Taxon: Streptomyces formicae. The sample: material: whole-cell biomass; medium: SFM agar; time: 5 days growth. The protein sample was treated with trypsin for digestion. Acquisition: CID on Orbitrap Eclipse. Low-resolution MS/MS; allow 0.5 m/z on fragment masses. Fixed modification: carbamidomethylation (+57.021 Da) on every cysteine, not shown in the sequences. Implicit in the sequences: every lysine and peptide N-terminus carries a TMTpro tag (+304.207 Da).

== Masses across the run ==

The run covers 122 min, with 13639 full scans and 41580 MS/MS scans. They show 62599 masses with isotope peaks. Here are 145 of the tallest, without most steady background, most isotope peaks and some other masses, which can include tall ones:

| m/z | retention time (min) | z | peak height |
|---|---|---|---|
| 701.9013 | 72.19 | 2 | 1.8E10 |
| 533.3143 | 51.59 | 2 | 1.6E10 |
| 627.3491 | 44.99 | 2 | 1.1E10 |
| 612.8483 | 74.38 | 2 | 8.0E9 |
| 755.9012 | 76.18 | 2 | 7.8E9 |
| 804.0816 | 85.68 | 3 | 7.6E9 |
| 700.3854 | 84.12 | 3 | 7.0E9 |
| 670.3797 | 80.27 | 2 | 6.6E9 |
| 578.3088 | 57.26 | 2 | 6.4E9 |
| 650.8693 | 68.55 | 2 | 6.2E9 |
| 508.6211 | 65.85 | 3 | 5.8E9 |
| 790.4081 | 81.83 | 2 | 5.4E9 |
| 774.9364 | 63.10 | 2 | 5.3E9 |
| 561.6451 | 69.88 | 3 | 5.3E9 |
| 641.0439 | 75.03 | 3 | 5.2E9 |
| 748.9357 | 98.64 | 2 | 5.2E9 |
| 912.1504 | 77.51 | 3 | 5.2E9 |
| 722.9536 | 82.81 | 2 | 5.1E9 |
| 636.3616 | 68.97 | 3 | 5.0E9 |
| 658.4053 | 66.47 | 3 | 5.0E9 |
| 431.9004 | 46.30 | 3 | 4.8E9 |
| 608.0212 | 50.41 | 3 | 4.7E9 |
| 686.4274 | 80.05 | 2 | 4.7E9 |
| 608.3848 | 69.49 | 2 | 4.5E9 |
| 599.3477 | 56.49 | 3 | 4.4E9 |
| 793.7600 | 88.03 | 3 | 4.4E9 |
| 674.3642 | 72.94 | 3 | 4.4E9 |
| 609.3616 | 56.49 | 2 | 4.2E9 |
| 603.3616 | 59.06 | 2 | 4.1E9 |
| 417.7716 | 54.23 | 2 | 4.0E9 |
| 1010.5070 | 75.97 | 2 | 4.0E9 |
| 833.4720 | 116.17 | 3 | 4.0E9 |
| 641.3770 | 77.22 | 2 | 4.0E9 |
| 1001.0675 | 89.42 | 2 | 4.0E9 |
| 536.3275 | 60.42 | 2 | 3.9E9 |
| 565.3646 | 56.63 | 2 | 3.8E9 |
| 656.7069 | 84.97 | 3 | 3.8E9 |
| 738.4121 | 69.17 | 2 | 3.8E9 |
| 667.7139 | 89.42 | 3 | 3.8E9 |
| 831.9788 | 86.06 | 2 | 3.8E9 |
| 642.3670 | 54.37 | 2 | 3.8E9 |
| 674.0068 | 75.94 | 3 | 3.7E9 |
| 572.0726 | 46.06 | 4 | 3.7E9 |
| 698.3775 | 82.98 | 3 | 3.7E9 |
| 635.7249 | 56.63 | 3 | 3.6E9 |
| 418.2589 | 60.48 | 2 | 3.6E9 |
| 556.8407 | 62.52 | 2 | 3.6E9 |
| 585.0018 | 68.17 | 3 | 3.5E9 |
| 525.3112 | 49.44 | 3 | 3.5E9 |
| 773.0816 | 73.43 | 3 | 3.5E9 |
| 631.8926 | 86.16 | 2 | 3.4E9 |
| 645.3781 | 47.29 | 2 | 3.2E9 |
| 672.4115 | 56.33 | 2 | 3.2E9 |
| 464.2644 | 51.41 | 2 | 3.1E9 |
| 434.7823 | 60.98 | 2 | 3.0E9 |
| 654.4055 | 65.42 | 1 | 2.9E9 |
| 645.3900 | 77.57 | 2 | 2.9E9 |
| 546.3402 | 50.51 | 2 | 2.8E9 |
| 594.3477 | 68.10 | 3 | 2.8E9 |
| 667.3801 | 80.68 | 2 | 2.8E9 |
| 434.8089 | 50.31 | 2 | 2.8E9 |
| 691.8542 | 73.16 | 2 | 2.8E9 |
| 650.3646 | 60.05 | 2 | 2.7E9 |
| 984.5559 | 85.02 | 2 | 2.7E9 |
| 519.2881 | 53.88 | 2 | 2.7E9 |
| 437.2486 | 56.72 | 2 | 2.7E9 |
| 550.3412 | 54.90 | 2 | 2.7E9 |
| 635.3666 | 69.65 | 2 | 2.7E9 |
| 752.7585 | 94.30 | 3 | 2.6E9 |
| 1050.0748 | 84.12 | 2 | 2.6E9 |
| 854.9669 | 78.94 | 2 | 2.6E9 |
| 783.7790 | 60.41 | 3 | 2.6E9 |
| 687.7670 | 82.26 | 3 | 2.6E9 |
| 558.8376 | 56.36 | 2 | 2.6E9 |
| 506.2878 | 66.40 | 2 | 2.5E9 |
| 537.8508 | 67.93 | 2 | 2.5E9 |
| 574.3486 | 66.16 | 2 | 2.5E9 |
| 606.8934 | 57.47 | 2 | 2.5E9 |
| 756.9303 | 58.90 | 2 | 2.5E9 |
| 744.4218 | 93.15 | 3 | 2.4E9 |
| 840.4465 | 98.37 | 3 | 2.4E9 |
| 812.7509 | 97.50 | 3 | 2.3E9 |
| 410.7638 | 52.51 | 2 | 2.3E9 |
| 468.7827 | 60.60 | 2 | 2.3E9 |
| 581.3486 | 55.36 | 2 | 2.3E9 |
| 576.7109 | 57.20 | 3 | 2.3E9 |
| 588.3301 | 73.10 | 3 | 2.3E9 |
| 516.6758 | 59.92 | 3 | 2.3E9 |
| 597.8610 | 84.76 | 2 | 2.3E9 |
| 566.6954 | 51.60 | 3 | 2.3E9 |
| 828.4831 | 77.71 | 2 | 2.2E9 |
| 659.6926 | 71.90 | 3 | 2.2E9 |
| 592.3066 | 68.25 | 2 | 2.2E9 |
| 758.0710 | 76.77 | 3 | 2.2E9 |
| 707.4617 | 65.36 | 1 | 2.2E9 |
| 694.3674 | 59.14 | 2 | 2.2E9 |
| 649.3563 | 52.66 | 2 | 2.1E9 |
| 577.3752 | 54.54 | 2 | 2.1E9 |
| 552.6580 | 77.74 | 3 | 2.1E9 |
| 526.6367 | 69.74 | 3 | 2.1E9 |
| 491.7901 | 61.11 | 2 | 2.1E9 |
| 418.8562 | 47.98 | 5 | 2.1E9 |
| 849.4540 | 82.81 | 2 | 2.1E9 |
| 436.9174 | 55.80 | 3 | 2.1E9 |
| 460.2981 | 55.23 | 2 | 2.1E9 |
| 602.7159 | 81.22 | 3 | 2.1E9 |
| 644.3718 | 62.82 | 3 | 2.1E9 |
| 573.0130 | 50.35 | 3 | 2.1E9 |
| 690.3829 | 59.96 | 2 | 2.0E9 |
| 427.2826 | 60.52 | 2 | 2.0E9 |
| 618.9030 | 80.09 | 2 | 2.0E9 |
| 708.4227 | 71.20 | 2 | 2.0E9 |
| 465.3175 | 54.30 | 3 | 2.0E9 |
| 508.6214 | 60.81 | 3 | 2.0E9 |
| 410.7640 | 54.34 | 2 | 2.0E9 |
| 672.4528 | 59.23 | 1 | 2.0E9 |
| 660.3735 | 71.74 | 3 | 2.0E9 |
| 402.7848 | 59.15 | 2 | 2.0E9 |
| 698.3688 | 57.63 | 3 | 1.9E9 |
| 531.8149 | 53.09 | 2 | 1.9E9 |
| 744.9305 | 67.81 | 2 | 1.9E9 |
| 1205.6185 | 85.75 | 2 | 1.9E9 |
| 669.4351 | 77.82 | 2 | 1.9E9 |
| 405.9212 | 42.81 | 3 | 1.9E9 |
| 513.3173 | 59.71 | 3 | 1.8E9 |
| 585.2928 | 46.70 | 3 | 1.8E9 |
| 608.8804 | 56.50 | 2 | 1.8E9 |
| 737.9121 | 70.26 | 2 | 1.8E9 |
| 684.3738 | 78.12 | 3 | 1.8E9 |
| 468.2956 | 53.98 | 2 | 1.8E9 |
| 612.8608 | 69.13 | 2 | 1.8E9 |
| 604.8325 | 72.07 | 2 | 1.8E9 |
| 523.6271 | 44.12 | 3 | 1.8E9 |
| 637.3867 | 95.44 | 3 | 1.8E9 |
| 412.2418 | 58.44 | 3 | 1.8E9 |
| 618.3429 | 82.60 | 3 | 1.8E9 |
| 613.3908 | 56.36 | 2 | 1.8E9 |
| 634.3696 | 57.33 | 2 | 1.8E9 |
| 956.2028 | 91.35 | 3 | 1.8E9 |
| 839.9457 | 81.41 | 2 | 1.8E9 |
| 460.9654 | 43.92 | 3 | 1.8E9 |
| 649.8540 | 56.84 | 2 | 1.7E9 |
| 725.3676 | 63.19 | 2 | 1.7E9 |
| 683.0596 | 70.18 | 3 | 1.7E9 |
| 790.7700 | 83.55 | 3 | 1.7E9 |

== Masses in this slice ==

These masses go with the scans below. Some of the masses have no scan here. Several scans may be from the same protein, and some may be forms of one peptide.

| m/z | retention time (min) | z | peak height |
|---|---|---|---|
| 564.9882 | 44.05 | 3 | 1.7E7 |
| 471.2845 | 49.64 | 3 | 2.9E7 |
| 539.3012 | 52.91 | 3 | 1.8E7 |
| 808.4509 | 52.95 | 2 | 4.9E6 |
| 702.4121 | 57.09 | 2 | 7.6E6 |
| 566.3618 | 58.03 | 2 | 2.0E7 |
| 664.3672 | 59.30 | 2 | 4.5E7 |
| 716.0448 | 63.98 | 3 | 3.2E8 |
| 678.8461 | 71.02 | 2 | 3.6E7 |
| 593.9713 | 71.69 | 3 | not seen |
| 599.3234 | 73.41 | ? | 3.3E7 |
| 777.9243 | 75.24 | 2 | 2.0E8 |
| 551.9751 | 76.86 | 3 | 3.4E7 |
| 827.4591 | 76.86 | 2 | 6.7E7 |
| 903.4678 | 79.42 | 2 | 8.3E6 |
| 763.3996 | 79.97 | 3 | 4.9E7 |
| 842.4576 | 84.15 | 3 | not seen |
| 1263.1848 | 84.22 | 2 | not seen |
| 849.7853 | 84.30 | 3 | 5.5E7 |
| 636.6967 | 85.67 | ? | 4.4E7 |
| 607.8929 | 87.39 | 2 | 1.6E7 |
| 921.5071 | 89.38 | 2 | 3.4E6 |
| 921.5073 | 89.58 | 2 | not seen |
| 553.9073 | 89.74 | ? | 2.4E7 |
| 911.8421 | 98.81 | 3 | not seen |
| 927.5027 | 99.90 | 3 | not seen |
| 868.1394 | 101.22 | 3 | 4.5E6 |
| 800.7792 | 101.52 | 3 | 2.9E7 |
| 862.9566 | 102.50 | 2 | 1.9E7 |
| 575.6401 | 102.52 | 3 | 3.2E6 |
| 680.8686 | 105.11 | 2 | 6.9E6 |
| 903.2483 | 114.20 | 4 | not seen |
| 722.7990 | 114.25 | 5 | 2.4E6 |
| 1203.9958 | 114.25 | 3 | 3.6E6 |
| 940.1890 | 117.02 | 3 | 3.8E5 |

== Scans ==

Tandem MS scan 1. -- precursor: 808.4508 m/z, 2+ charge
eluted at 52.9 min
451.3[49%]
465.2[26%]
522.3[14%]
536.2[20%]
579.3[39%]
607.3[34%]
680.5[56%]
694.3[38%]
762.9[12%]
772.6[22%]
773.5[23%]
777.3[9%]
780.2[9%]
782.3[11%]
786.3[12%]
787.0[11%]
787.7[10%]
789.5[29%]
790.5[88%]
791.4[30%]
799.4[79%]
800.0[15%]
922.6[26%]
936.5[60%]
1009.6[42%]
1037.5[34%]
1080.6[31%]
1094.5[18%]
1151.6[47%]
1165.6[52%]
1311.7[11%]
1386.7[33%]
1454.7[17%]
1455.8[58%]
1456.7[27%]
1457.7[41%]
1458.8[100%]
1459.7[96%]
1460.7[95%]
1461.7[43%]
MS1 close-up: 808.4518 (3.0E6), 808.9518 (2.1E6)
Assignment: CAASLETGAK
Match confidence: 99%
From: Cys-tRNA(Pro) deacylase YbaK (KY5_7030, A0A291QKF2)
Ions assigned:
451.3: y1
465.2: b1
522.3: y2
536.2: b2
579.3: y3 or a3
607.3: b3
680.5: y4
694.3: b4
789.5: b5-H2O
799.4: parent-H2O 2+
922.6: y6
936.5: b6
1009.6: y7
1037.5: b7
1080.6: y8
1094.5: b8
1151.6: y9
1165.6: b9

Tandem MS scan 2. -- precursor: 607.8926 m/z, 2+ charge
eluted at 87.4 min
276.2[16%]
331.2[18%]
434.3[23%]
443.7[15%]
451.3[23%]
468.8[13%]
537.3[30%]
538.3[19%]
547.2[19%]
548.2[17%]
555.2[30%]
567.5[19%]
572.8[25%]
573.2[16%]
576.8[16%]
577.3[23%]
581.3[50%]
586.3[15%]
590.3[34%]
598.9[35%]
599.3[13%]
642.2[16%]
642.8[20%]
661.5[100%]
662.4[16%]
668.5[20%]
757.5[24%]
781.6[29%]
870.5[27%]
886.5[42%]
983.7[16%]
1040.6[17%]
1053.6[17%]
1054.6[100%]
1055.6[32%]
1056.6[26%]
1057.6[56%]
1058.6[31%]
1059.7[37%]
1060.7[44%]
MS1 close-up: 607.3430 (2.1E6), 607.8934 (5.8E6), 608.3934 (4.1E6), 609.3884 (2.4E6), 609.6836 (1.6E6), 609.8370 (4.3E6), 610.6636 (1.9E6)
Assignment: ELPLLLGR
Match confidence: 90%
From: Glutamate 5-kinase (proB, A0A291Q8B1)
Ions assigned:
434.3: b1
547.2: b2
598.9: parent-H2O 2+
668.5: y6
757.5: b4
781.6: y7
870.5: b5
983.7: b6
1040.6: b7

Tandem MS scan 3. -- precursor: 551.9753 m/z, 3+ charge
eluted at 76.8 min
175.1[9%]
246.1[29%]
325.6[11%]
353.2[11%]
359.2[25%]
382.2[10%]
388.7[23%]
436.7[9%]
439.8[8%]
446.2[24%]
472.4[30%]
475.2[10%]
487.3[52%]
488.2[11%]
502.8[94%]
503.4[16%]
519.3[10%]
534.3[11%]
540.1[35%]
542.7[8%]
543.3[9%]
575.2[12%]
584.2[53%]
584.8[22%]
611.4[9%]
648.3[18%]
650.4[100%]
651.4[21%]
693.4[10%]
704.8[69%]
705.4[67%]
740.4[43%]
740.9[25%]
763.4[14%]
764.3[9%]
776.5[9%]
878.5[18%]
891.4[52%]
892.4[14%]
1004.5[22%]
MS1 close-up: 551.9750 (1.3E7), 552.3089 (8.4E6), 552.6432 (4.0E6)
Assignment: TLGEADLYQLAR
Match confidence: 99%
From: NACHT domain-containing protein (KY5_6371, A0A291QI41)
Ions assigned:
175.1: y1
246.1: y2
325.6: y5 2+
353.2: b4 2+
359.2: y3
382.2: y6 2+
388.7: b5 2+
439.8: y7 2+
446.2: b6 2+
475.2: y8 2+
487.3: y4
488.2: y4 M+1
502.8: b7 2+
519.3: b2
540.1: y9 2+
575.2: b8-H2O 2+
584.2: b8 2+
648.3: b9 2+
650.4: y5
651.4: y5 M+1
704.8: b10 2+
705.4: b4
740.4: b11 2+
763.4: y6
764.3: y6 M+1
776.5: b5
878.5: y7
891.4: b6
892.4: b6 M+1
1004.5: b7

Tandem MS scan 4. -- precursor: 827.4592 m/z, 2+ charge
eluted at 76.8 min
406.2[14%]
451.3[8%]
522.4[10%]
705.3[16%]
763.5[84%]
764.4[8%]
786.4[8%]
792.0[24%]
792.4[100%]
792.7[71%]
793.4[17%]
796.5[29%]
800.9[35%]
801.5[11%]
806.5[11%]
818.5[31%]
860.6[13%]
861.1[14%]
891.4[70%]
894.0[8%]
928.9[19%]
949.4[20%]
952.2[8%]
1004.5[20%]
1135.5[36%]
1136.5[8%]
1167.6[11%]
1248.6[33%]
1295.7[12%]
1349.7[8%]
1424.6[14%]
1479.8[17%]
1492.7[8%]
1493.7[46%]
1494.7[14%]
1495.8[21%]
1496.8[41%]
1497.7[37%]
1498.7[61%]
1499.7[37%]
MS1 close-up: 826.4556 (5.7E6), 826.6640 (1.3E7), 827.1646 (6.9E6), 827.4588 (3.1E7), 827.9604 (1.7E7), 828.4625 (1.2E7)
Same neutral mass as scan 3, in a different charge state and at about the same time. Shared peaks include that scan's b4, b6, b7 and y6.
Assignment: TLGEADLYQLAR
Match confidence: 99%
From: NACHT domain-containing protein (KY5_6371, A0A291QI41)
Ions assigned:
406.2: b1
705.3: b4
763.5: y6
764.4: y6 M+1
818.5: parent-H2O 2+
891.4: b6
949.4: y8
1004.5: b7
1135.5: y10
1136.5: y10 M+1
1167.6: b8
1248.6: y11
1295.7: b9
1479.8: b11

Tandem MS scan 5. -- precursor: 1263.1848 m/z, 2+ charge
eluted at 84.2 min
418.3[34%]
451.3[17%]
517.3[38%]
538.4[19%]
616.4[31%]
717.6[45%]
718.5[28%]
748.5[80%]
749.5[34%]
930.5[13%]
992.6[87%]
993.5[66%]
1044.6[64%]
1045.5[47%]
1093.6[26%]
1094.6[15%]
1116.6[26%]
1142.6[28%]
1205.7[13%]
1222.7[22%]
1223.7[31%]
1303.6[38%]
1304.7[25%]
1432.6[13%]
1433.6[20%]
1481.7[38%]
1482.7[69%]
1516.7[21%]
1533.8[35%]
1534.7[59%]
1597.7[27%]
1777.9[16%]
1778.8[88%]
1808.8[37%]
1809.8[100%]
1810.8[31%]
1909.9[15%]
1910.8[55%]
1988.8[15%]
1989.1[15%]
Assignment: IVVTPDDGSDETPFPISK
Match confidence: 99%
From: DNA-directed RNA polymerase subunit beta' (rpoC, A0A291QEE4)
Ions assigned:
418.3: b1
451.3: y1
517.3: b2
538.4: y2
616.4: b3
717.6: b4
748.5: y4
749.5: y4 M+1
992.6: y6
993.5: y6 M+1
1044.6: b7
1045.5: b7 M+1
1093.6: y7
1094.6: y7 M+1
1205.7: y8-NH3
1222.7: y8
1303.6: b10
1304.7: b10 M+1
1432.6: b11
1481.7: y11
1516.7: b12-NH3
1533.8: b12
1777.9: b14
1808.8: y14
1909.9: y15

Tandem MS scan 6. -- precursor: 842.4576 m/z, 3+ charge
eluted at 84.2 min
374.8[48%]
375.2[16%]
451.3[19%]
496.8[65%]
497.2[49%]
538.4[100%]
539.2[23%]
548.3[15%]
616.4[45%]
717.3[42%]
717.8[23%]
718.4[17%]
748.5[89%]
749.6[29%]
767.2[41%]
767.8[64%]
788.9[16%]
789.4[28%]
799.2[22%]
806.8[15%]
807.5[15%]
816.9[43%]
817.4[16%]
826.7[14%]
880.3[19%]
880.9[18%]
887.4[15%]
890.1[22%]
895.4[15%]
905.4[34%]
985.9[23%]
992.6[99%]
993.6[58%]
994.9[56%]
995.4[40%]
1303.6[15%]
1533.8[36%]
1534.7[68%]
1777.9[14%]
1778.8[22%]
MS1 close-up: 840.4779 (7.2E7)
Same neutral mass as scan 5, at another charge and at about the same time. The peaks in common include that scan's b3, b10, b12, b14, y1, y2, y4 and y6.
Assignment: IVVTPDDGSDETPFPISK
Match confidence: 99%
From: DNA-directed RNA polymerase subunit beta' (rpoC, A0A291QEE4)
Ions assigned:
374.8: y4 2+
451.3: y1
496.8: y6 2+
538.4: y2
539.2: y2 M+1
616.4: b3
717.3: b11 2+ or b4
748.5: y4
749.6: y4 M+1
767.8: b12 2+
799.2: y12 2+
806.8: b13-H2O 2+
880.3: b14-H2O 2+
905.4: y14 2+
992.6: y6
993.6: y6 M+1
994.9: b16 2+
1303.6: b10
1533.8: b12
1777.9: b14

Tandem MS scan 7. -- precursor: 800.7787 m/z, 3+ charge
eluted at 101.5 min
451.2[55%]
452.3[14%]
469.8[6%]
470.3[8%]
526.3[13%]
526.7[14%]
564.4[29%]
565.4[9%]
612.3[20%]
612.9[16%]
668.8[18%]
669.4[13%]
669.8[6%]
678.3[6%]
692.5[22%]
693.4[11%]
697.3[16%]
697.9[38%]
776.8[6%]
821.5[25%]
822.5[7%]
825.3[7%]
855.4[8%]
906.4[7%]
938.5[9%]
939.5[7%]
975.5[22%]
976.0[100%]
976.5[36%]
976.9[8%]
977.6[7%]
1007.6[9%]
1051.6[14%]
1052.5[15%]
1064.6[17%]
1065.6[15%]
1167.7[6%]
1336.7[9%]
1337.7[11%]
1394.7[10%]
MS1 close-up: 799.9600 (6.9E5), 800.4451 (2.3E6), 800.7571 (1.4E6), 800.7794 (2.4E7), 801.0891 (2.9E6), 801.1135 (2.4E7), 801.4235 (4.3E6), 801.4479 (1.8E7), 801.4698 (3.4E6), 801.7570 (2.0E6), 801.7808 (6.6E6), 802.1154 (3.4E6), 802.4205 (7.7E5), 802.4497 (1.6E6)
Assignment: NCVFLIDGLGWEQLK
Match confidence: 99%
From: Alkaline phosphodiesterase I / Nucleotide pyrophosphatase (KY5_5980, A0A291QHG6)
Ions assigned:
451.2: y1
452.3: y1 M+1
469.8: b5 2+
526.3: b6 2+
564.4: y2
565.4: y2 M+1
612.3: b8 2+
668.8: b9 2+
678.3: b3
692.5: y3
693.4: y3 M+1
697.3: b10 2+
821.5: y4
822.5: y4 M+1
825.3: b4
855.4: b12 2+
938.5: b5
939.5: b5 M+1
976.0: b14 2+
1007.6: y5
1051.6: b6
1064.6: y6
1336.7: b9

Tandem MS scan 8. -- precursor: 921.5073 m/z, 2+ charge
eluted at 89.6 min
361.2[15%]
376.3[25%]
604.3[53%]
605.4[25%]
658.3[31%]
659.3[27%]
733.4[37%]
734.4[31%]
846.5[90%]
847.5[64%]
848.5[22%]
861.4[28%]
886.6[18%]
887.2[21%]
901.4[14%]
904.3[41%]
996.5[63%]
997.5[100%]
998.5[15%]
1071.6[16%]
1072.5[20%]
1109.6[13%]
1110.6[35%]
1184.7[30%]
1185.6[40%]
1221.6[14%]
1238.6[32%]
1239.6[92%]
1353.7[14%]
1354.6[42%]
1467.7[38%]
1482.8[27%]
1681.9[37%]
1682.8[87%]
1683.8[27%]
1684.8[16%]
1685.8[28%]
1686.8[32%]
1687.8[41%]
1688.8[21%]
Assignment: AIDELPQLPAEWR
Match confidence: 99%
From: Transcriptional regulator, ArsR family (KY5_0481c, A0A291Q1A0)
Ions assigned:
361.2: y2
376.3: b1
604.3: b3
605.4: b3 M+1
658.3: y5
733.4: b4
846.5: b5
996.5: y8
1071.6: b7
1109.6: y9
1184.7: b8
1221.6: y10-NH3
1238.6: y10
1353.7: y11

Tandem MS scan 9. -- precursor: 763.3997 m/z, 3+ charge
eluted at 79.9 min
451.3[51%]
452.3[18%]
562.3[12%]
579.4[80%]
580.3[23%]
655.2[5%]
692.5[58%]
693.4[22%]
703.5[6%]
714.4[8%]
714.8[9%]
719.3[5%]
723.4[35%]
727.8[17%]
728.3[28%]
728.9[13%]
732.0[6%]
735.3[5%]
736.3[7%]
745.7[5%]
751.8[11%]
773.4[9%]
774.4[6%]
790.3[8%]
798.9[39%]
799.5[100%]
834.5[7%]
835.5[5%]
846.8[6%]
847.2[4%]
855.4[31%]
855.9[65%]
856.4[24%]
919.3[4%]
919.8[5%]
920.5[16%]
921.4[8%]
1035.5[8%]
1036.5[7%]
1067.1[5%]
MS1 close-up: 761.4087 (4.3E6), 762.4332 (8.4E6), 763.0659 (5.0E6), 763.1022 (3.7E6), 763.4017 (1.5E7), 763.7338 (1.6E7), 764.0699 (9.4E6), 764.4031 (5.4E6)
Assignment: FGTYFDGSM[+15.9949]GAAALQK
Match confidence: 99%
From: DNA-directed RNA polymerase subunit beta' (rpoC, A0A291QEE4)
Ions assigned:
451.3: y1
562.3: y2-NH3
579.4: y2
580.3: y2 M+1
692.5: y3
693.4: y3 M+1
728.3: b11 2+
773.4: b4
774.4: b4 M+1
798.9: b13 2+
834.5: y5
855.9: b14 2+
920.5: b5
921.4: b5 M+1
1035.5: b6

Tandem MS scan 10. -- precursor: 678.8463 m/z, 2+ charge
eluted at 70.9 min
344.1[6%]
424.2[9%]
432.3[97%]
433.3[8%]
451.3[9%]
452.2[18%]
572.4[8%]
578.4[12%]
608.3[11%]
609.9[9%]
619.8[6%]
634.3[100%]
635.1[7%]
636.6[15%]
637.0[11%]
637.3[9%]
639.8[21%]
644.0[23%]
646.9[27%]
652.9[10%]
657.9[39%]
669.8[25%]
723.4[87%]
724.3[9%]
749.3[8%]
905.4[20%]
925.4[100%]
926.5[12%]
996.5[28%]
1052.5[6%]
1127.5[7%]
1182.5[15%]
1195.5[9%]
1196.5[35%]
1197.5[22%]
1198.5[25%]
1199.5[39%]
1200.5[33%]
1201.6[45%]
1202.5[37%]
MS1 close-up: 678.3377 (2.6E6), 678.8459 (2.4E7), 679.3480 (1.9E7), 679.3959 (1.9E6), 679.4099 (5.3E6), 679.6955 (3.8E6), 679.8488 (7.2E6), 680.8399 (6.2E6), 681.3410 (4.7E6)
Assignment: FGVDSDAWR
Match confidence: 99%
From: Alkaline phosphodiesterase I / Nucleotide pyrophosphatase (KY5_5980, A0A291QHG6)
Ions assigned:
344.1: y2-NH3
424.2: a1
432.3: y3
433.3: y3 M+1
452.2: b1
608.3: b3
634.3: y5
635.1: y5 M+1
669.8: parent-H2O 2+
723.4: b4
724.3: b4 M+1
749.3: y6
905.4: y8
925.4: b6
926.5: b6 M+1
996.5: b7
1182.5: b8

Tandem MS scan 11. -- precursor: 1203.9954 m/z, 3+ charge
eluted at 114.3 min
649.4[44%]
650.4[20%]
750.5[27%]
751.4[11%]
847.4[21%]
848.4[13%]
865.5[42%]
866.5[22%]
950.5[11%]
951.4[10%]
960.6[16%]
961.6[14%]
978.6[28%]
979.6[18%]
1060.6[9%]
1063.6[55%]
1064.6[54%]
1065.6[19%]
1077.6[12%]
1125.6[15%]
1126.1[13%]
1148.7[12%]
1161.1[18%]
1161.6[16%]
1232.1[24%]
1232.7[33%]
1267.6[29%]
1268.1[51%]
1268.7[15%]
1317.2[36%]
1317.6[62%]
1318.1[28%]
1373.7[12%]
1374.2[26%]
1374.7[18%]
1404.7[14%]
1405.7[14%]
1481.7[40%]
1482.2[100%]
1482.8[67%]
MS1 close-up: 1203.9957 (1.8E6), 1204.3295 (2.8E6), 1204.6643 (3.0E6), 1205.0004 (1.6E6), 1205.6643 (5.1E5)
Assignment: SLSSAAELPDEPSVVSYLVAAAAVLDTPTK
Match confidence: 90%
From: Uncharacterized protein, similar to the N-terminal domain of Lon protease (KY5_2035, A0A291Q6E1)
Ions assigned:
649.4: y3
650.4: y3 M+1
750.5: y4 or b5
847.4: y5-H2O
865.5: y5
866.5: y5 M+1
950.5: b7
960.6: y6-H2O
978.6: y6
979.6: y6 M+1
1060.6: y7-NH3
1063.6: b8
1077.6: y7
1125.6: b19 2+
1148.7: y8
1232.1: b22 2+
1267.6: b23 2+
1317.2: b24 2+
1373.7: b25 2+
1404.7: b11
1405.7: b11 M+1
1481.7: b27 2+

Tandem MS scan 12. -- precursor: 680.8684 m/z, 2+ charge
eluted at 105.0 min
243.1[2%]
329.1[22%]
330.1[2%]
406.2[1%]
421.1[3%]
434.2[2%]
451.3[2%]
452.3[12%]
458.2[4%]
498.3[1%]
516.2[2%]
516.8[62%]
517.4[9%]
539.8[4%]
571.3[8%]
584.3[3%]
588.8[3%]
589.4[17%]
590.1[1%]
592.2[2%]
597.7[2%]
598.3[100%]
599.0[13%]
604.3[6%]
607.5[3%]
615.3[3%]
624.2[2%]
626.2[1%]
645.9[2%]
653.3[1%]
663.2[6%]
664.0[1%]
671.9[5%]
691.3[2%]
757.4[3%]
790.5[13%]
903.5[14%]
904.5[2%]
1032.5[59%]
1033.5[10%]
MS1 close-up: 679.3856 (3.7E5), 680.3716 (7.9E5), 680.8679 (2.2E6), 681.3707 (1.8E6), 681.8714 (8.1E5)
Assignment: EGLSVLEYF
Match confidence: 99%
From: DNA-directed RNA polymerase subunit beta' (rpoC, A0A291QEE4)
Ions assigned:
329.1: y2
458.2: y3
571.3: y4
604.3: b3
671.9: parent-H2O 2+
691.3: b4
757.4: y6
790.5: b5
903.5: b6
904.5: b6 M+1
1032.5: b7
1033.5: b7 M+1

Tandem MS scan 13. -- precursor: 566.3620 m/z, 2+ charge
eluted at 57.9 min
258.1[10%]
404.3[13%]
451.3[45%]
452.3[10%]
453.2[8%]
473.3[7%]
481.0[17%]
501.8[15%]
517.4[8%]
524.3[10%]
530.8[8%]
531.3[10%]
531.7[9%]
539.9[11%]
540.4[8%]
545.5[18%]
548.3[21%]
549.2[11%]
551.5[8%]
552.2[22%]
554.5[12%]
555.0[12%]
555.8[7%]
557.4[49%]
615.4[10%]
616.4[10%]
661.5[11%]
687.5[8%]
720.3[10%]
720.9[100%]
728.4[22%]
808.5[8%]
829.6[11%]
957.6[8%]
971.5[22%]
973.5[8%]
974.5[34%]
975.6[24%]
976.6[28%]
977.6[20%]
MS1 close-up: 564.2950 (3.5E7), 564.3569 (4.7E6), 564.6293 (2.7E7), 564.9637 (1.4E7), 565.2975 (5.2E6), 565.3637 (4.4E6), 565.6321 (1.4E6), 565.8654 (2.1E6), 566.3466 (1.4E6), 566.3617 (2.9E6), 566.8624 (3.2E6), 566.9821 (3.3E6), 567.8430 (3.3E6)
Assignment: VLVAAAQR
Match confidence: 99%
From: L-aspartate oxidase (KY5_4478, A0A291QDB0)
Ions assigned:
404.3: b1
517.4: b2
557.4: parent-H2O 2+
615.4: y6
616.4: b3
687.5: b4
728.4: y7
829.6: b6
957.6: b7

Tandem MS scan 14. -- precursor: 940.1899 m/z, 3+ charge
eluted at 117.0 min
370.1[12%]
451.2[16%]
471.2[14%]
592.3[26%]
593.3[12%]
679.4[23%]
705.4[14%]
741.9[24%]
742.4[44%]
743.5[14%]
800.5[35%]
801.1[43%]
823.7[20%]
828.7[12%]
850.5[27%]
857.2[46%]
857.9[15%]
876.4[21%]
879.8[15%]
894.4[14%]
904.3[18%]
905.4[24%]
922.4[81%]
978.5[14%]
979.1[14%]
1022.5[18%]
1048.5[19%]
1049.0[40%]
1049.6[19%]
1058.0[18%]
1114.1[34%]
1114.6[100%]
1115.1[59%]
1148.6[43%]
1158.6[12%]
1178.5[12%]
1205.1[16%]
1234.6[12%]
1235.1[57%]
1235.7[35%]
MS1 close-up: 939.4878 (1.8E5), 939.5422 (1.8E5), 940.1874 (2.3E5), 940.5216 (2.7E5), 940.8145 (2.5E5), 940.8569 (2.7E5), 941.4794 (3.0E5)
Assignment: VEVAGDAIVAATVVLQDSAIQLQGF
Match confidence: 60%
From: DUF3710 domain-containing protein (KY5_5998, A0A291QHM4), if the peptide is right
Ions assigned:
592.3: y5
593.3: y5 M+1
705.4: y6
741.9: b13-H2O 2+
800.5: b14 2+
857.2: b15 2+
978.5: y9
1022.5: b18 2+
1048.5: b19-H2O 2+
1058.0: b19 2+
1114.6: b20 2+
1158.6: b9
1178.5: b21 2+
1235.1: b22 2+

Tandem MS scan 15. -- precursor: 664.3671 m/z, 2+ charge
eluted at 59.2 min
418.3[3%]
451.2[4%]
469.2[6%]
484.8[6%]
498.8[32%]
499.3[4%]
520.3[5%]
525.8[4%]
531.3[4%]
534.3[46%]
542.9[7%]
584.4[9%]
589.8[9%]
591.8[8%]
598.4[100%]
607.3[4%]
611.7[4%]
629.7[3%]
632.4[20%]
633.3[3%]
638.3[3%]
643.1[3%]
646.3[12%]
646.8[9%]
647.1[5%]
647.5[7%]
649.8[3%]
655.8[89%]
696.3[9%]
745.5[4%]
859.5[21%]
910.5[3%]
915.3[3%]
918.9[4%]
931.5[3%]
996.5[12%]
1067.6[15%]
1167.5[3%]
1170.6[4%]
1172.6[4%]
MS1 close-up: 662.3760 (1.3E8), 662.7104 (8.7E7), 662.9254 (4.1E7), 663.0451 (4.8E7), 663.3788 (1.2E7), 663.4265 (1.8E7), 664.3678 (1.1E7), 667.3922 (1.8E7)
Assignment: LVDLNHAQN
Match confidence: 99%
From: DNA-directed RNA polymerase subunit beta' (rpoC, A0A291QEE4)
Ions assigned:
418.3: b1
451.2: y4-H2O
469.2: y4
498.8: b6 2+
499.3: b2-H2O
534.3: b7 2+
598.4: b8 2+
632.4: b3
633.3: b3 M+1
696.3: y6
745.5: b4
859.5: b5
910.5: y8
996.5: b6
1067.6: b7

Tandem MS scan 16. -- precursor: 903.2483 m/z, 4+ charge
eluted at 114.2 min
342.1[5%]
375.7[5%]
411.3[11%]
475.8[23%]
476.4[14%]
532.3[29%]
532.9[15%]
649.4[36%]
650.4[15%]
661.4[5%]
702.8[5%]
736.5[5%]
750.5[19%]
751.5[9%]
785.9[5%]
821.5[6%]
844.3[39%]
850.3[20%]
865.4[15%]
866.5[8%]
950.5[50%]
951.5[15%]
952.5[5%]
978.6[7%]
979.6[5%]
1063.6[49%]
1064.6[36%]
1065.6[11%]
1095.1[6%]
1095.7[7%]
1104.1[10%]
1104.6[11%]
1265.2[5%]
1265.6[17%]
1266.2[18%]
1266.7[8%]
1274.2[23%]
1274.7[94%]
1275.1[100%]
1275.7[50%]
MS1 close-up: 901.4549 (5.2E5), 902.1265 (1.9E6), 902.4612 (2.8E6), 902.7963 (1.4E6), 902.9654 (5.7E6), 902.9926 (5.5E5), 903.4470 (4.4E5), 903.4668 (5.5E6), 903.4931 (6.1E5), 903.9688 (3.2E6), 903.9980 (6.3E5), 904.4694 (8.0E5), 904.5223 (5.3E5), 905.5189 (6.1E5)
Same neutral mass as scan 11, at another charge and at about the same time. Recurring here: that scan's b7, b8, y3, y5 and y6.
Assignment: SLSSAAELPDEPSVVSYLVAAAAVLDTPTK
Match confidence: 90%
From: Uncharacterized protein, similar to the N-terminal domain of Lon protease (KY5_2035, A0A291Q6E1)
Ions assigned:
411.3: b6 2+
475.8: b7 2+
532.3: b8 2+
649.4: y3
650.4: y3 M+1
661.4: b4-H2O
702.8: b11 2+
750.5: y4 or b5
821.5: b6
865.4: y5
866.5: y5 M+1
950.5: b7
951.5: b7 M+1
978.6: y6
979.6: y6 M+1
1063.6: b8
1064.6: b8 M+1
1104.1: y19 2+
1265.2: y22-H2O 2+
1274.7: y22 2+

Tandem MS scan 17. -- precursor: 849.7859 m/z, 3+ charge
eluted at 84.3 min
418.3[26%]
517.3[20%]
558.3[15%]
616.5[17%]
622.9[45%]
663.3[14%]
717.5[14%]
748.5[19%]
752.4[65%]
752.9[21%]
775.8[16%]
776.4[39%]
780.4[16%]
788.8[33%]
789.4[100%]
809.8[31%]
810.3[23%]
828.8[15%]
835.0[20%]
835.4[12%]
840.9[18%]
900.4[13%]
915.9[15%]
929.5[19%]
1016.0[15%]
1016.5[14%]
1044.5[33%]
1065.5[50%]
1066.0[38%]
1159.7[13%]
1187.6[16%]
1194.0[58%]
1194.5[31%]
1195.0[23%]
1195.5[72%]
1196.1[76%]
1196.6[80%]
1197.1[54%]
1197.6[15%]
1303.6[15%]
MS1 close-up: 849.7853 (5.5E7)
Assignment: no confident match

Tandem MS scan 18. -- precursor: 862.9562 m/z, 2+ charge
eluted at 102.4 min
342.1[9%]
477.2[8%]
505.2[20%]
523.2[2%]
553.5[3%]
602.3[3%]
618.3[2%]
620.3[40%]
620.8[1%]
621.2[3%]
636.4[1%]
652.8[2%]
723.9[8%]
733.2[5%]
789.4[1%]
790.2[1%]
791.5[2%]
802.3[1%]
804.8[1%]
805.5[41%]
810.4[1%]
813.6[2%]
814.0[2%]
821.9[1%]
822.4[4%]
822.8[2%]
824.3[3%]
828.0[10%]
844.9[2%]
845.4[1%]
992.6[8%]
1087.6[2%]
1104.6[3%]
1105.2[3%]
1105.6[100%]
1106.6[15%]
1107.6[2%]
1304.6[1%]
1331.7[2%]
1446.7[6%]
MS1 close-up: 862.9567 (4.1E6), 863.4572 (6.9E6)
Assignment: ALFNELLPEDYP
Match confidence: 99%
From: DNA-directed RNA polymerase subunit beta' (rpoC, A0A291QEE4)
Ions assigned:
505.2: y4-H2O
523.2: y4
602.3: y5-H2O
620.3: y5
636.4: b3
733.2: y6
992.6: b6
1087.6: b7-H2O
1105.6: b7
1106.6: b7 M+1
1446.7: b10

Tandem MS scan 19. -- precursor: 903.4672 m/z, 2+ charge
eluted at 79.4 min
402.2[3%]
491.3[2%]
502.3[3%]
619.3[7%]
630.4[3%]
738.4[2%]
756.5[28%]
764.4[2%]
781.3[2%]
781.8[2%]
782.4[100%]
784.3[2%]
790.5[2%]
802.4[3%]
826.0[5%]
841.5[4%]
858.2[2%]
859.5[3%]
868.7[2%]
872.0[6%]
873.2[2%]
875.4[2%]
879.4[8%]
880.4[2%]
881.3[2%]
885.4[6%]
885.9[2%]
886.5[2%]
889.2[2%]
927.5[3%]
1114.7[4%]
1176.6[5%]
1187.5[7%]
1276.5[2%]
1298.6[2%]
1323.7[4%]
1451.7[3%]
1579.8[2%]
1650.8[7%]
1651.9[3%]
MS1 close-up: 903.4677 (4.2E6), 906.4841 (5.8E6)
Assignment: WQPYPTVFQQAH
Match confidence: 98%
From: Alkaline phosphodiesterase I / Nucleotide pyrophosphatase (KY5_5980, A0A291QHG6)
Ions assigned:
491.3: b1
619.3: b2
630.4: y5
879.4: b4
880.4: b4 M+1
927.5: y8
1176.6: b7
1187.5: y10
1298.6: y11-NH3
1323.7: b8
1451.7: b9
1579.8: b10
1650.8: b11
1651.9: b11 M+1

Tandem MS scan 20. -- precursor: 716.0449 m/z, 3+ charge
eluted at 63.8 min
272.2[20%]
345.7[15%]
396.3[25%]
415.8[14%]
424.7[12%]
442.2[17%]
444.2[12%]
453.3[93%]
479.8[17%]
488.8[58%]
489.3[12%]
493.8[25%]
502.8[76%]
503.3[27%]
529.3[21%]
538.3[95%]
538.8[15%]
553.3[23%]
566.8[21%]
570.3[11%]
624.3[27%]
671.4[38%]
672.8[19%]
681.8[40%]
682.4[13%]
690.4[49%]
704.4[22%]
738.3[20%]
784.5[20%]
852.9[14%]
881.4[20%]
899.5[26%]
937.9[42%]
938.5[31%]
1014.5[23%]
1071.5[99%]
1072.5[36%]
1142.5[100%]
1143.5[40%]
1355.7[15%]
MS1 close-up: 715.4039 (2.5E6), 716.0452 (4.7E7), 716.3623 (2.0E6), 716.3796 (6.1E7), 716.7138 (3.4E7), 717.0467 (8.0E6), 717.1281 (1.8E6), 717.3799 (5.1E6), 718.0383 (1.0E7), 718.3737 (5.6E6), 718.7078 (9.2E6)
Assignment: TFHTGGVAGDDITQGLPR
Match confidence: 99%
From: DNA-directed RNA polymerase subunit beta' (rpoC, A0A291QEE4)
Ions assigned:
272.2: y2
345.7: b3 2+
396.3: b4 2+
424.7: b5 2+
442.2: y4
453.3: b6 2+
502.8: b7 2+
538.3: b8 2+
553.3: b2
566.8: b9 2+
570.3: y5
624.3: b10 2+
671.4: y6
672.8: b11-H2O 2+
681.8: b11 2+
690.4: b3
738.3: b12 2+
784.5: y7
852.9: b14 2+
881.4: b15 2+ or y8-H2O
899.5: y8
937.9: b16 2+
1014.5: y9
1071.5: y10
1072.5: y10 M+1
1142.5: y11
1143.5: y11 M+1
1355.7: y14

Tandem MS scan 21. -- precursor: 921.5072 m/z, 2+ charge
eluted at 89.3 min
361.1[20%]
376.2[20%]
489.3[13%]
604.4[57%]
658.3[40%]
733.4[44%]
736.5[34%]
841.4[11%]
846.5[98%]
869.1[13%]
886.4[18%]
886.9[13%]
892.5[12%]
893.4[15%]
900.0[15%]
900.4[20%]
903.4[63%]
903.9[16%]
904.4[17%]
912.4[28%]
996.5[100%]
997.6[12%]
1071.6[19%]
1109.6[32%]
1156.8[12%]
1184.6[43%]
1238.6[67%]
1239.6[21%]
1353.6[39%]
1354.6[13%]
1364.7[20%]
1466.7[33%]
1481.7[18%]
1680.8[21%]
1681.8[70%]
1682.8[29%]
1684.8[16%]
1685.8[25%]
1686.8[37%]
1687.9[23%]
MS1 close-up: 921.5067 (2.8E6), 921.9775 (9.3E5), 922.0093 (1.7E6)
The same precursor as scan 8 and at about the same time. Recurring here: that scan's b7, b8, y2, y5, y8, y9, y10 and y11.
Assignment: AIDELPQLPAEWR
Match confidence: 99%
From: Transcriptional regulator, ArsR family (KY5_0481c, A0A291Q1A0)
Ions assigned:
361.1: y2
376.2: b1
489.3: b2
604.4: b3
658.3: y5
733.4: b4
846.5: b5
912.4: parent-H2O 2+
996.5: y8
997.6: y8 M+1
1071.6: b7
1109.6: y9
1184.6: b8
1238.6: y10
1239.6: y10 M+1
1353.6: y11
1354.6: y11 M+1
1466.7: y12
1481.7: b11

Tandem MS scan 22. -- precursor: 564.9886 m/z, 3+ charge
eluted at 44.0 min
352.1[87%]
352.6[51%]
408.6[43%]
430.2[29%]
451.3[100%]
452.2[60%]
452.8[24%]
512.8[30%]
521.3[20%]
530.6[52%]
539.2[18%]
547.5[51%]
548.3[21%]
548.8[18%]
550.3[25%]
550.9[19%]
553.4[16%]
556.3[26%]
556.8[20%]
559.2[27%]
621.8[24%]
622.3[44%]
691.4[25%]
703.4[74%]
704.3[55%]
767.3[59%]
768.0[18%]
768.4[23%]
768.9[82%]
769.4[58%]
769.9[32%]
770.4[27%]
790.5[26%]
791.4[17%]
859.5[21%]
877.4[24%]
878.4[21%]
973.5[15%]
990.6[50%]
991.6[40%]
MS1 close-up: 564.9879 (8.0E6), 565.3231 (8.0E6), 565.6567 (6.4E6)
Assignment: NSQGVSIHDK
Match confidence: 99%
From: DNA-directed RNA polymerase subunit beta' (rpoC, A0A291QEE4)
Ions assigned:
430.2: b6-H2O 2+
451.3: y1
521.3: y7-H2O 2+
530.6: y7 2+
559.2: parent-H2O 3+
622.3: b9 2+
691.4: b4
703.4: y3
790.5: b5
859.5: b6-H2O
877.4: b6
973.5: b7-NH3
990.6: b7
991.6: b7 M+1

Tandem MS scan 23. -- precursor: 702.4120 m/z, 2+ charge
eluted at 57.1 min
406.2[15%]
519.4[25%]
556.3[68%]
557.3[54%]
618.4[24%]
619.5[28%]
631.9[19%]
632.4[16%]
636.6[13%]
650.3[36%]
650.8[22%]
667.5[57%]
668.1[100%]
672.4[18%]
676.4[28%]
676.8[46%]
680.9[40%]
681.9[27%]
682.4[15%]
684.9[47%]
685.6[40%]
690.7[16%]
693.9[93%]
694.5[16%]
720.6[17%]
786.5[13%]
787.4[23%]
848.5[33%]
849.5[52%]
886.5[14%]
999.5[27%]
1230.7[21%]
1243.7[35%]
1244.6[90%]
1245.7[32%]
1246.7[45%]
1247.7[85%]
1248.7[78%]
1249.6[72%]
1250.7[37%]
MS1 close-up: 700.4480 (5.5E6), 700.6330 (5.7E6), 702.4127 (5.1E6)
Assignment: TLVTEGPGAVR
Match confidence: 99%
From: L-aspartate oxidase (KY5_4478, A0A291QDB0)
Ions assigned:
406.2: b1
519.4: b2
556.3: y6
618.4: b3
786.5: y8
848.5: b5

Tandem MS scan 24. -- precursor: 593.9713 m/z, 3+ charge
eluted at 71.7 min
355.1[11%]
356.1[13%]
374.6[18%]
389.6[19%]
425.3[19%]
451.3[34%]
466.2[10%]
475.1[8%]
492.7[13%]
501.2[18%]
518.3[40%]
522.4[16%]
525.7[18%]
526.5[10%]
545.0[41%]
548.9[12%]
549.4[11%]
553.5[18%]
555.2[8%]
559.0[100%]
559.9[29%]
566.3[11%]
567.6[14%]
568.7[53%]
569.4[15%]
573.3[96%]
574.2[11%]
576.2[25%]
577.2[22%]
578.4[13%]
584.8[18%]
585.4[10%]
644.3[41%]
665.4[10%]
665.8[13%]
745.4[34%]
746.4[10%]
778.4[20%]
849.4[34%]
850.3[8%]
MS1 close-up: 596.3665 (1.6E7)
Assignment: CALEAWTAPETAR
Match confidence: 98%
From: Transcriptional regulator, TetR family (KY5_3507, A0A291QAM5)
Ions assigned:
466.2: y8 2+
518.3: b6 2+ or b2-H2O
566.3: y10 2+
568.7: b7 2+
573.3: y5
574.2: y5 M+1
644.3: y6
745.4: y7
746.4: y7 M+1
778.4: b4
849.4: b5
850.3: b5 M+1

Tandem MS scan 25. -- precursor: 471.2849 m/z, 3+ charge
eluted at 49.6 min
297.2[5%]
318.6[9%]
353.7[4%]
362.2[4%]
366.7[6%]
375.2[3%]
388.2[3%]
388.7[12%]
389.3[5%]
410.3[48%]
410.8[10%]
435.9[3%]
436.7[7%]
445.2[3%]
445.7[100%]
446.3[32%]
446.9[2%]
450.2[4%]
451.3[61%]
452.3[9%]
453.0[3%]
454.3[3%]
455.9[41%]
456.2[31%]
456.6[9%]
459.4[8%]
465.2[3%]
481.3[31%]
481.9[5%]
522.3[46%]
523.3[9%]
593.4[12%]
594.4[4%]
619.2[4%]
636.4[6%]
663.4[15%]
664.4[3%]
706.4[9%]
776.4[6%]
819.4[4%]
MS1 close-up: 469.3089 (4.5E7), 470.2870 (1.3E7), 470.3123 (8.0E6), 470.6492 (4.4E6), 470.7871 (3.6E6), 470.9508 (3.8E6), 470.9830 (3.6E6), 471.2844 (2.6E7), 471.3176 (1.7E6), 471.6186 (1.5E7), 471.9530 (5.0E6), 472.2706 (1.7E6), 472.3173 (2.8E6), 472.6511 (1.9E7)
Assignment: TDAAINAK
Match confidence: 99%
From: DNA-directed RNA polymerase subunit beta' (rpoC, A0A291QEE4)
Ions assigned:
318.6: y3 2+
375.2: y4 2+
388.7: b5 2+
410.8: y5 2+
445.7: b6 2+
451.3: y1
452.3: y1 M+1
481.3: b7 2+
522.3: y2
523.3: y2 M+1
636.4: y3
663.4: b4
664.4: b4 M+1
776.4: b5

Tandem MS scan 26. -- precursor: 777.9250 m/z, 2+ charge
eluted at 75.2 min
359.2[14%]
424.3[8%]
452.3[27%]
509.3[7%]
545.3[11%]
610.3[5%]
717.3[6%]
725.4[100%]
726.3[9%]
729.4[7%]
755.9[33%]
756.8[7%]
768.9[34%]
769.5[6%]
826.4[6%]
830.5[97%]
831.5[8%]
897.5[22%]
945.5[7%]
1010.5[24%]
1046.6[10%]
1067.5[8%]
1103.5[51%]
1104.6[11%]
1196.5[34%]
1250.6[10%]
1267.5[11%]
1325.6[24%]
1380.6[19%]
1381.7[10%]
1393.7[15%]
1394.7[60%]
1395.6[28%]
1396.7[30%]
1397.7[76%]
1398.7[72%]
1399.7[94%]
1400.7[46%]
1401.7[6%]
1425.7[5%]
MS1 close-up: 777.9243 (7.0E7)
Assignment: FGTDTAIGEALR
Match confidence: 99%
From: Cys-tRNA(Pro) deacylase YbaK (KY5_7030, A0A291QKF2)
Ions assigned:
359.2: y3
424.3: a1
452.3: b1
509.3: b2
545.3: y5
610.3: b3
725.4: b4
726.3: b4 M+1
729.4: y7
768.9: parent-H2O 2+
826.4: b5
830.5: y8
831.5: y8 M+1
897.5: b6
945.5: y9
1010.5: b7
1046.6: y10
1067.5: b8
1103.5: y11
1104.6: y11 M+1
1196.5: b9
1250.6: b10-NH3
1267.5: b10
1380.6: b11
1381.7: b11 M+1

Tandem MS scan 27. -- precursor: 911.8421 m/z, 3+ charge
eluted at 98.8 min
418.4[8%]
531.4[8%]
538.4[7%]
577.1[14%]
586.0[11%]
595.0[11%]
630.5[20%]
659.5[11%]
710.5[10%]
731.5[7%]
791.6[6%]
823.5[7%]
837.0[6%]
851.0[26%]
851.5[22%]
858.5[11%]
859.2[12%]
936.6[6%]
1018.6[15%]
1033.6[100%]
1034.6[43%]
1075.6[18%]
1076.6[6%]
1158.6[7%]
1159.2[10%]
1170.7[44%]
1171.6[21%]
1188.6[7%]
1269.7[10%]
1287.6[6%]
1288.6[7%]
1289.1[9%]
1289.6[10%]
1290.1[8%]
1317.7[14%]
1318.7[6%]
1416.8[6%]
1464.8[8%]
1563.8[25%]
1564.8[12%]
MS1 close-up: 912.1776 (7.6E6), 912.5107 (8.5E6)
Assignment: ILVTGDDGLEFVHPLIATTVYR
Match confidence: 99%
From: Cys-tRNA(Pro) deacylase YbaK (KY5_7030, A0A291QKF2)
Ions assigned:
418.4: b1
531.4: b2
538.4: y4
586.0: y10 2+
595.0: b9 2+
630.5: b3
659.5: b10 2+
710.5: y6
731.5: b4
823.5: y7
851.0: b13 2+
858.5: y15 2+
936.6: y8
1018.6: b7
1033.6: y9
1034.6: y9 M+1
1075.6: b8
1076.6: b8 M+1
1158.6: y21 2+
1170.7: y10
1171.6: y10 M+1
1188.6: b9
1269.7: y11
1317.7: b10
1318.7: b10 M+1
1416.8: y12
1464.8: b11
1563.8: b12
1564.8: b12 M+1

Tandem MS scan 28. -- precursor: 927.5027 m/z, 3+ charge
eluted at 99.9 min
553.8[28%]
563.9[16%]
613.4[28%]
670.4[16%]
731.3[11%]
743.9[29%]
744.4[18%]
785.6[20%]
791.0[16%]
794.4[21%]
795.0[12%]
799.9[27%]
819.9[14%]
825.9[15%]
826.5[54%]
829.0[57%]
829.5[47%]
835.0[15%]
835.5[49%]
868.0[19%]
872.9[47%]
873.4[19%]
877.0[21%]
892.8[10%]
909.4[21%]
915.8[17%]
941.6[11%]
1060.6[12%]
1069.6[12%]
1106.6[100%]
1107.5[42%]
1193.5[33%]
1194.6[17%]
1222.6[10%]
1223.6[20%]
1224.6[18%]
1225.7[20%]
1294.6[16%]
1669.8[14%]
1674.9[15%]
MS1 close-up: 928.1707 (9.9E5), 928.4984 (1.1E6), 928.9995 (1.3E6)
Assignment: LIAEPIQGVGGFTSPPDGLYAAFR
Match confidence: 90%
From: alanine--glyoxylate transaminase (KY5_6702, A0A291QIU6)
Ions assigned:
553.8: y10 2+
563.9: b8 2+
613.4: b9 2+
670.4: b11 2+
731.3: b4
743.9: b12 2+
785.6: b13-H2O 2+
794.4: b13 2+
829.0: b14-H2O 2+
941.6: b6
1069.6: b7
1106.6: y10
1107.5: y10 M+1
1193.5: y11
1194.6: y11 M+1
1225.7: b9
1294.6: y12
1674.9: b14

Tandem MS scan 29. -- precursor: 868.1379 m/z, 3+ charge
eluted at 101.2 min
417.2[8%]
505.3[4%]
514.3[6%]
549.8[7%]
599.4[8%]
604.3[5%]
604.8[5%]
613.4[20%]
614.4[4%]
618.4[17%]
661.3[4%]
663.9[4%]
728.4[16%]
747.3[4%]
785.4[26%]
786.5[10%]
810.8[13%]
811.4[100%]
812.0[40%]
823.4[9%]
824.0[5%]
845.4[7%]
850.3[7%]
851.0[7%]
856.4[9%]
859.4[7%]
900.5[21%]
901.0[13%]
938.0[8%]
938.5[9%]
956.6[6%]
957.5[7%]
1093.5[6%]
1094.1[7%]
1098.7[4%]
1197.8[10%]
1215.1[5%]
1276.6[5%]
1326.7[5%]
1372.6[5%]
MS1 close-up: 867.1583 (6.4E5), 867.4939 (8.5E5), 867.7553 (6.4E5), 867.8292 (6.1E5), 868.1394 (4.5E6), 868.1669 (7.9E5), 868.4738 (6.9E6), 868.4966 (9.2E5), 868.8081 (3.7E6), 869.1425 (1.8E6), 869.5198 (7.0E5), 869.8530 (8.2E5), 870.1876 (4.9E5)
Assignment: SLLPAGIAAVEGDFTAGDPVELR
Match confidence: 99%
From: Glutamate 5-kinase (proB, A0A291Q8B1)
Ions assigned:
417.2: y3
505.3: b2
599.4: b10 2+
613.4: y5
614.4: y5 M+1
618.4: b3
663.9: b11 2+
728.4: y6
785.4: y7
823.4: b14 2+
856.4: y8
938.0: b17 2+
956.6: b7
957.5: y9
1093.5: b20 2+
1098.7: b9
1197.8: b10
1276.6: y12
1326.7: b11

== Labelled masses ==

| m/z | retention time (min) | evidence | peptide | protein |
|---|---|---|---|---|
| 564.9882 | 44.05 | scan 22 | NSQGVSIHDK | rpoC |
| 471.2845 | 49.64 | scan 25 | TDAAINAK | rpoC |
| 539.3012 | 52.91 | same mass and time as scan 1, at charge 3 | CAASLETGAK | Cys-tRNA(Pro) deacylase YbaK (A0A291QKF2) |
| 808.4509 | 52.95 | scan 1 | CAASLETGAK | Cys-tRNA(Pro) deacylase YbaK (A0A291QKF2) |
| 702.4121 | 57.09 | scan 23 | TLVTEGPGAVR | L-aspartate oxidase (A0A291QDB0) |
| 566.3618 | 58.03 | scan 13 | VLVAAAQR | L-aspartate oxidase (A0A291QDB0) |
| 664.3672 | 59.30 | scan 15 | LVDLNHAQN | rpoC |
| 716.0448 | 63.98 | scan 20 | TFHTGGVAGDDITQGLPR | rpoC |
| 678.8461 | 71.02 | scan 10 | FGVDSDAWR | Alkaline phosphodiesterase I / Nucleotide pyrophosphatase (A0A291QHG6) |
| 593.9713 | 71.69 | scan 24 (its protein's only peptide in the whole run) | CALEAWTAPETAR | Transcriptional regulator, TetR family (A0A291QAM5) (rests on one peptide) |
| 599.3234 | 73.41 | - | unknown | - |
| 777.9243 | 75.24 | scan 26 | FGTDTAIGEALR | Cys-tRNA(Pro) deacylase YbaK (A0A291QKF2) |
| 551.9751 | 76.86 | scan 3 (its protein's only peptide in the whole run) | TLGEADLYQLAR | NACHT domain-containing protein (A0A291QI41) (rests on one peptide) |
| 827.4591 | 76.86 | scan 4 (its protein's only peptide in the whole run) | TLGEADLYQLAR | NACHT domain-containing protein (A0A291QI41) (rests on one peptide) |
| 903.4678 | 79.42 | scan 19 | WQPYPTVFQQAH | Alkaline phosphodiesterase I / Nucleotide pyrophosphatase (A0A291QHG6) |
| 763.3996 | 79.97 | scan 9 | FGTYFDGSM[+15.9949]GAAALQK | rpoC |
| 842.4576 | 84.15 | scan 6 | IVVTPDDGSDETPFPISK | rpoC |
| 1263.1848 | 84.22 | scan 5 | IVVTPDDGSDETPFPISK | rpoC |
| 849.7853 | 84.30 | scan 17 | unknown | - |
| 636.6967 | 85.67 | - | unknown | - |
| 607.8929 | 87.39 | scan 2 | ELPLLLGR | proB |
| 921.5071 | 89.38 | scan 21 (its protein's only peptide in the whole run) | AIDELPQLPAEWR | Transcriptional regulator, ArsR family (A0A291Q1A0) (rests on one peptide) |
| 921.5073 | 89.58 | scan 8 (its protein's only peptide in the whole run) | AIDELPQLPAEWR | Transcriptional regulator, ArsR family (A0A291Q1A0) (rests on one peptide) |
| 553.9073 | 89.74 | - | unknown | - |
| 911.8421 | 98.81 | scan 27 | ILVTGDDGLEFVHPLIATTVYR | Cys-tRNA(Pro) deacylase YbaK (A0A291QKF2) |
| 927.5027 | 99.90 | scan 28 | LIAEPIQGVGGFTSPPDGLYAAFR | alanine--glyoxylate transaminase (A0A291QIU6) |
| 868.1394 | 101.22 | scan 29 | SLLPAGIAAVEGDFTAGDPVELR | proB |
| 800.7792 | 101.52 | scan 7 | NCVFLIDGLGWEQLK | Alkaline phosphodiesterase I / Nucleotide pyrophosphatase (A0A291QHG6) |
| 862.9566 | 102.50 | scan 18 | ALFNELLPEDYP | rpoC |
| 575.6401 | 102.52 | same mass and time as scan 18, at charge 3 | ALFNELLPEDYP | rpoC |
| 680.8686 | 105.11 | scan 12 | EGLSVLEYF | rpoC |
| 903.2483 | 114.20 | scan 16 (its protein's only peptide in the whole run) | SLSSAAELPDEPSVVSYLVAAAAVLDTPTK | Uncharacterized protein, similar to the N-terminal domain of Lon protease (A0A291Q6E1) (rests on one peptide) |
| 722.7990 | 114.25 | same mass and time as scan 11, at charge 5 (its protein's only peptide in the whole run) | SLSSAAELPDEPSVVSYLVAAAAVLDTPTK | Uncharacterized protein, similar to the N-terminal domain of Lon protease (A0A291Q6E1) (rests on one peptide) |
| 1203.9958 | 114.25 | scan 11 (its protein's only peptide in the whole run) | SLSSAAELPDEPSVVSYLVAAAAVLDTPTK | Uncharacterized protein, similar to the N-terminal domain of Lon protease (A0A291Q6E1) (rests on one peptide) |
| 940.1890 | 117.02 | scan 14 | VEVAGDAIVAATVVLQDSAIQLQGF (uncertain) | DUF3710 domain-containing protein (A0A291QHM4), if the peptide is right |

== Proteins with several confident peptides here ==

- Scans 1, 26 and 27: 3 peptides of Cys-tRNA(Pro) deacylase YbaK (KY5_7030, A0A291QKF2). These scans cover residues 339-360 and 796-817 of its 883 residues.
- Scans 2 and 29: 2 peptides of Glutamate 5-kinase (proB, A0A291Q8B1). These scans cover residues 293-315 and 333-340 of its 368 residues.
- Scans 5, 6, 9, 12, 15, 18, 20, 22 and 25: 8 peptides of DNA-directed RNA polymerase subunit beta' (rpoC, A0A291QEE4). These scans cover residues 248-263, 460-468, 666-677, 837-845, 1008-1025, 1059-1076, 1126-1135 and 1217-1224 of its 1299 residues.
- Scans 7, 10 and 19: 3 peptides of Alkaline phosphodiesterase I / Nucleotide pyrophosphatase (KY5_5980, A0A291QHG6). These scans cover residues 57-71, 149-160 and 228-236 of its 396 residues.
- Scans 13 and 23: 2 peptides of L-aspartate oxidase (KY5_4478, A0A291QDB0). These scans cover residues 96-106 and 509-516 of its 571 residues.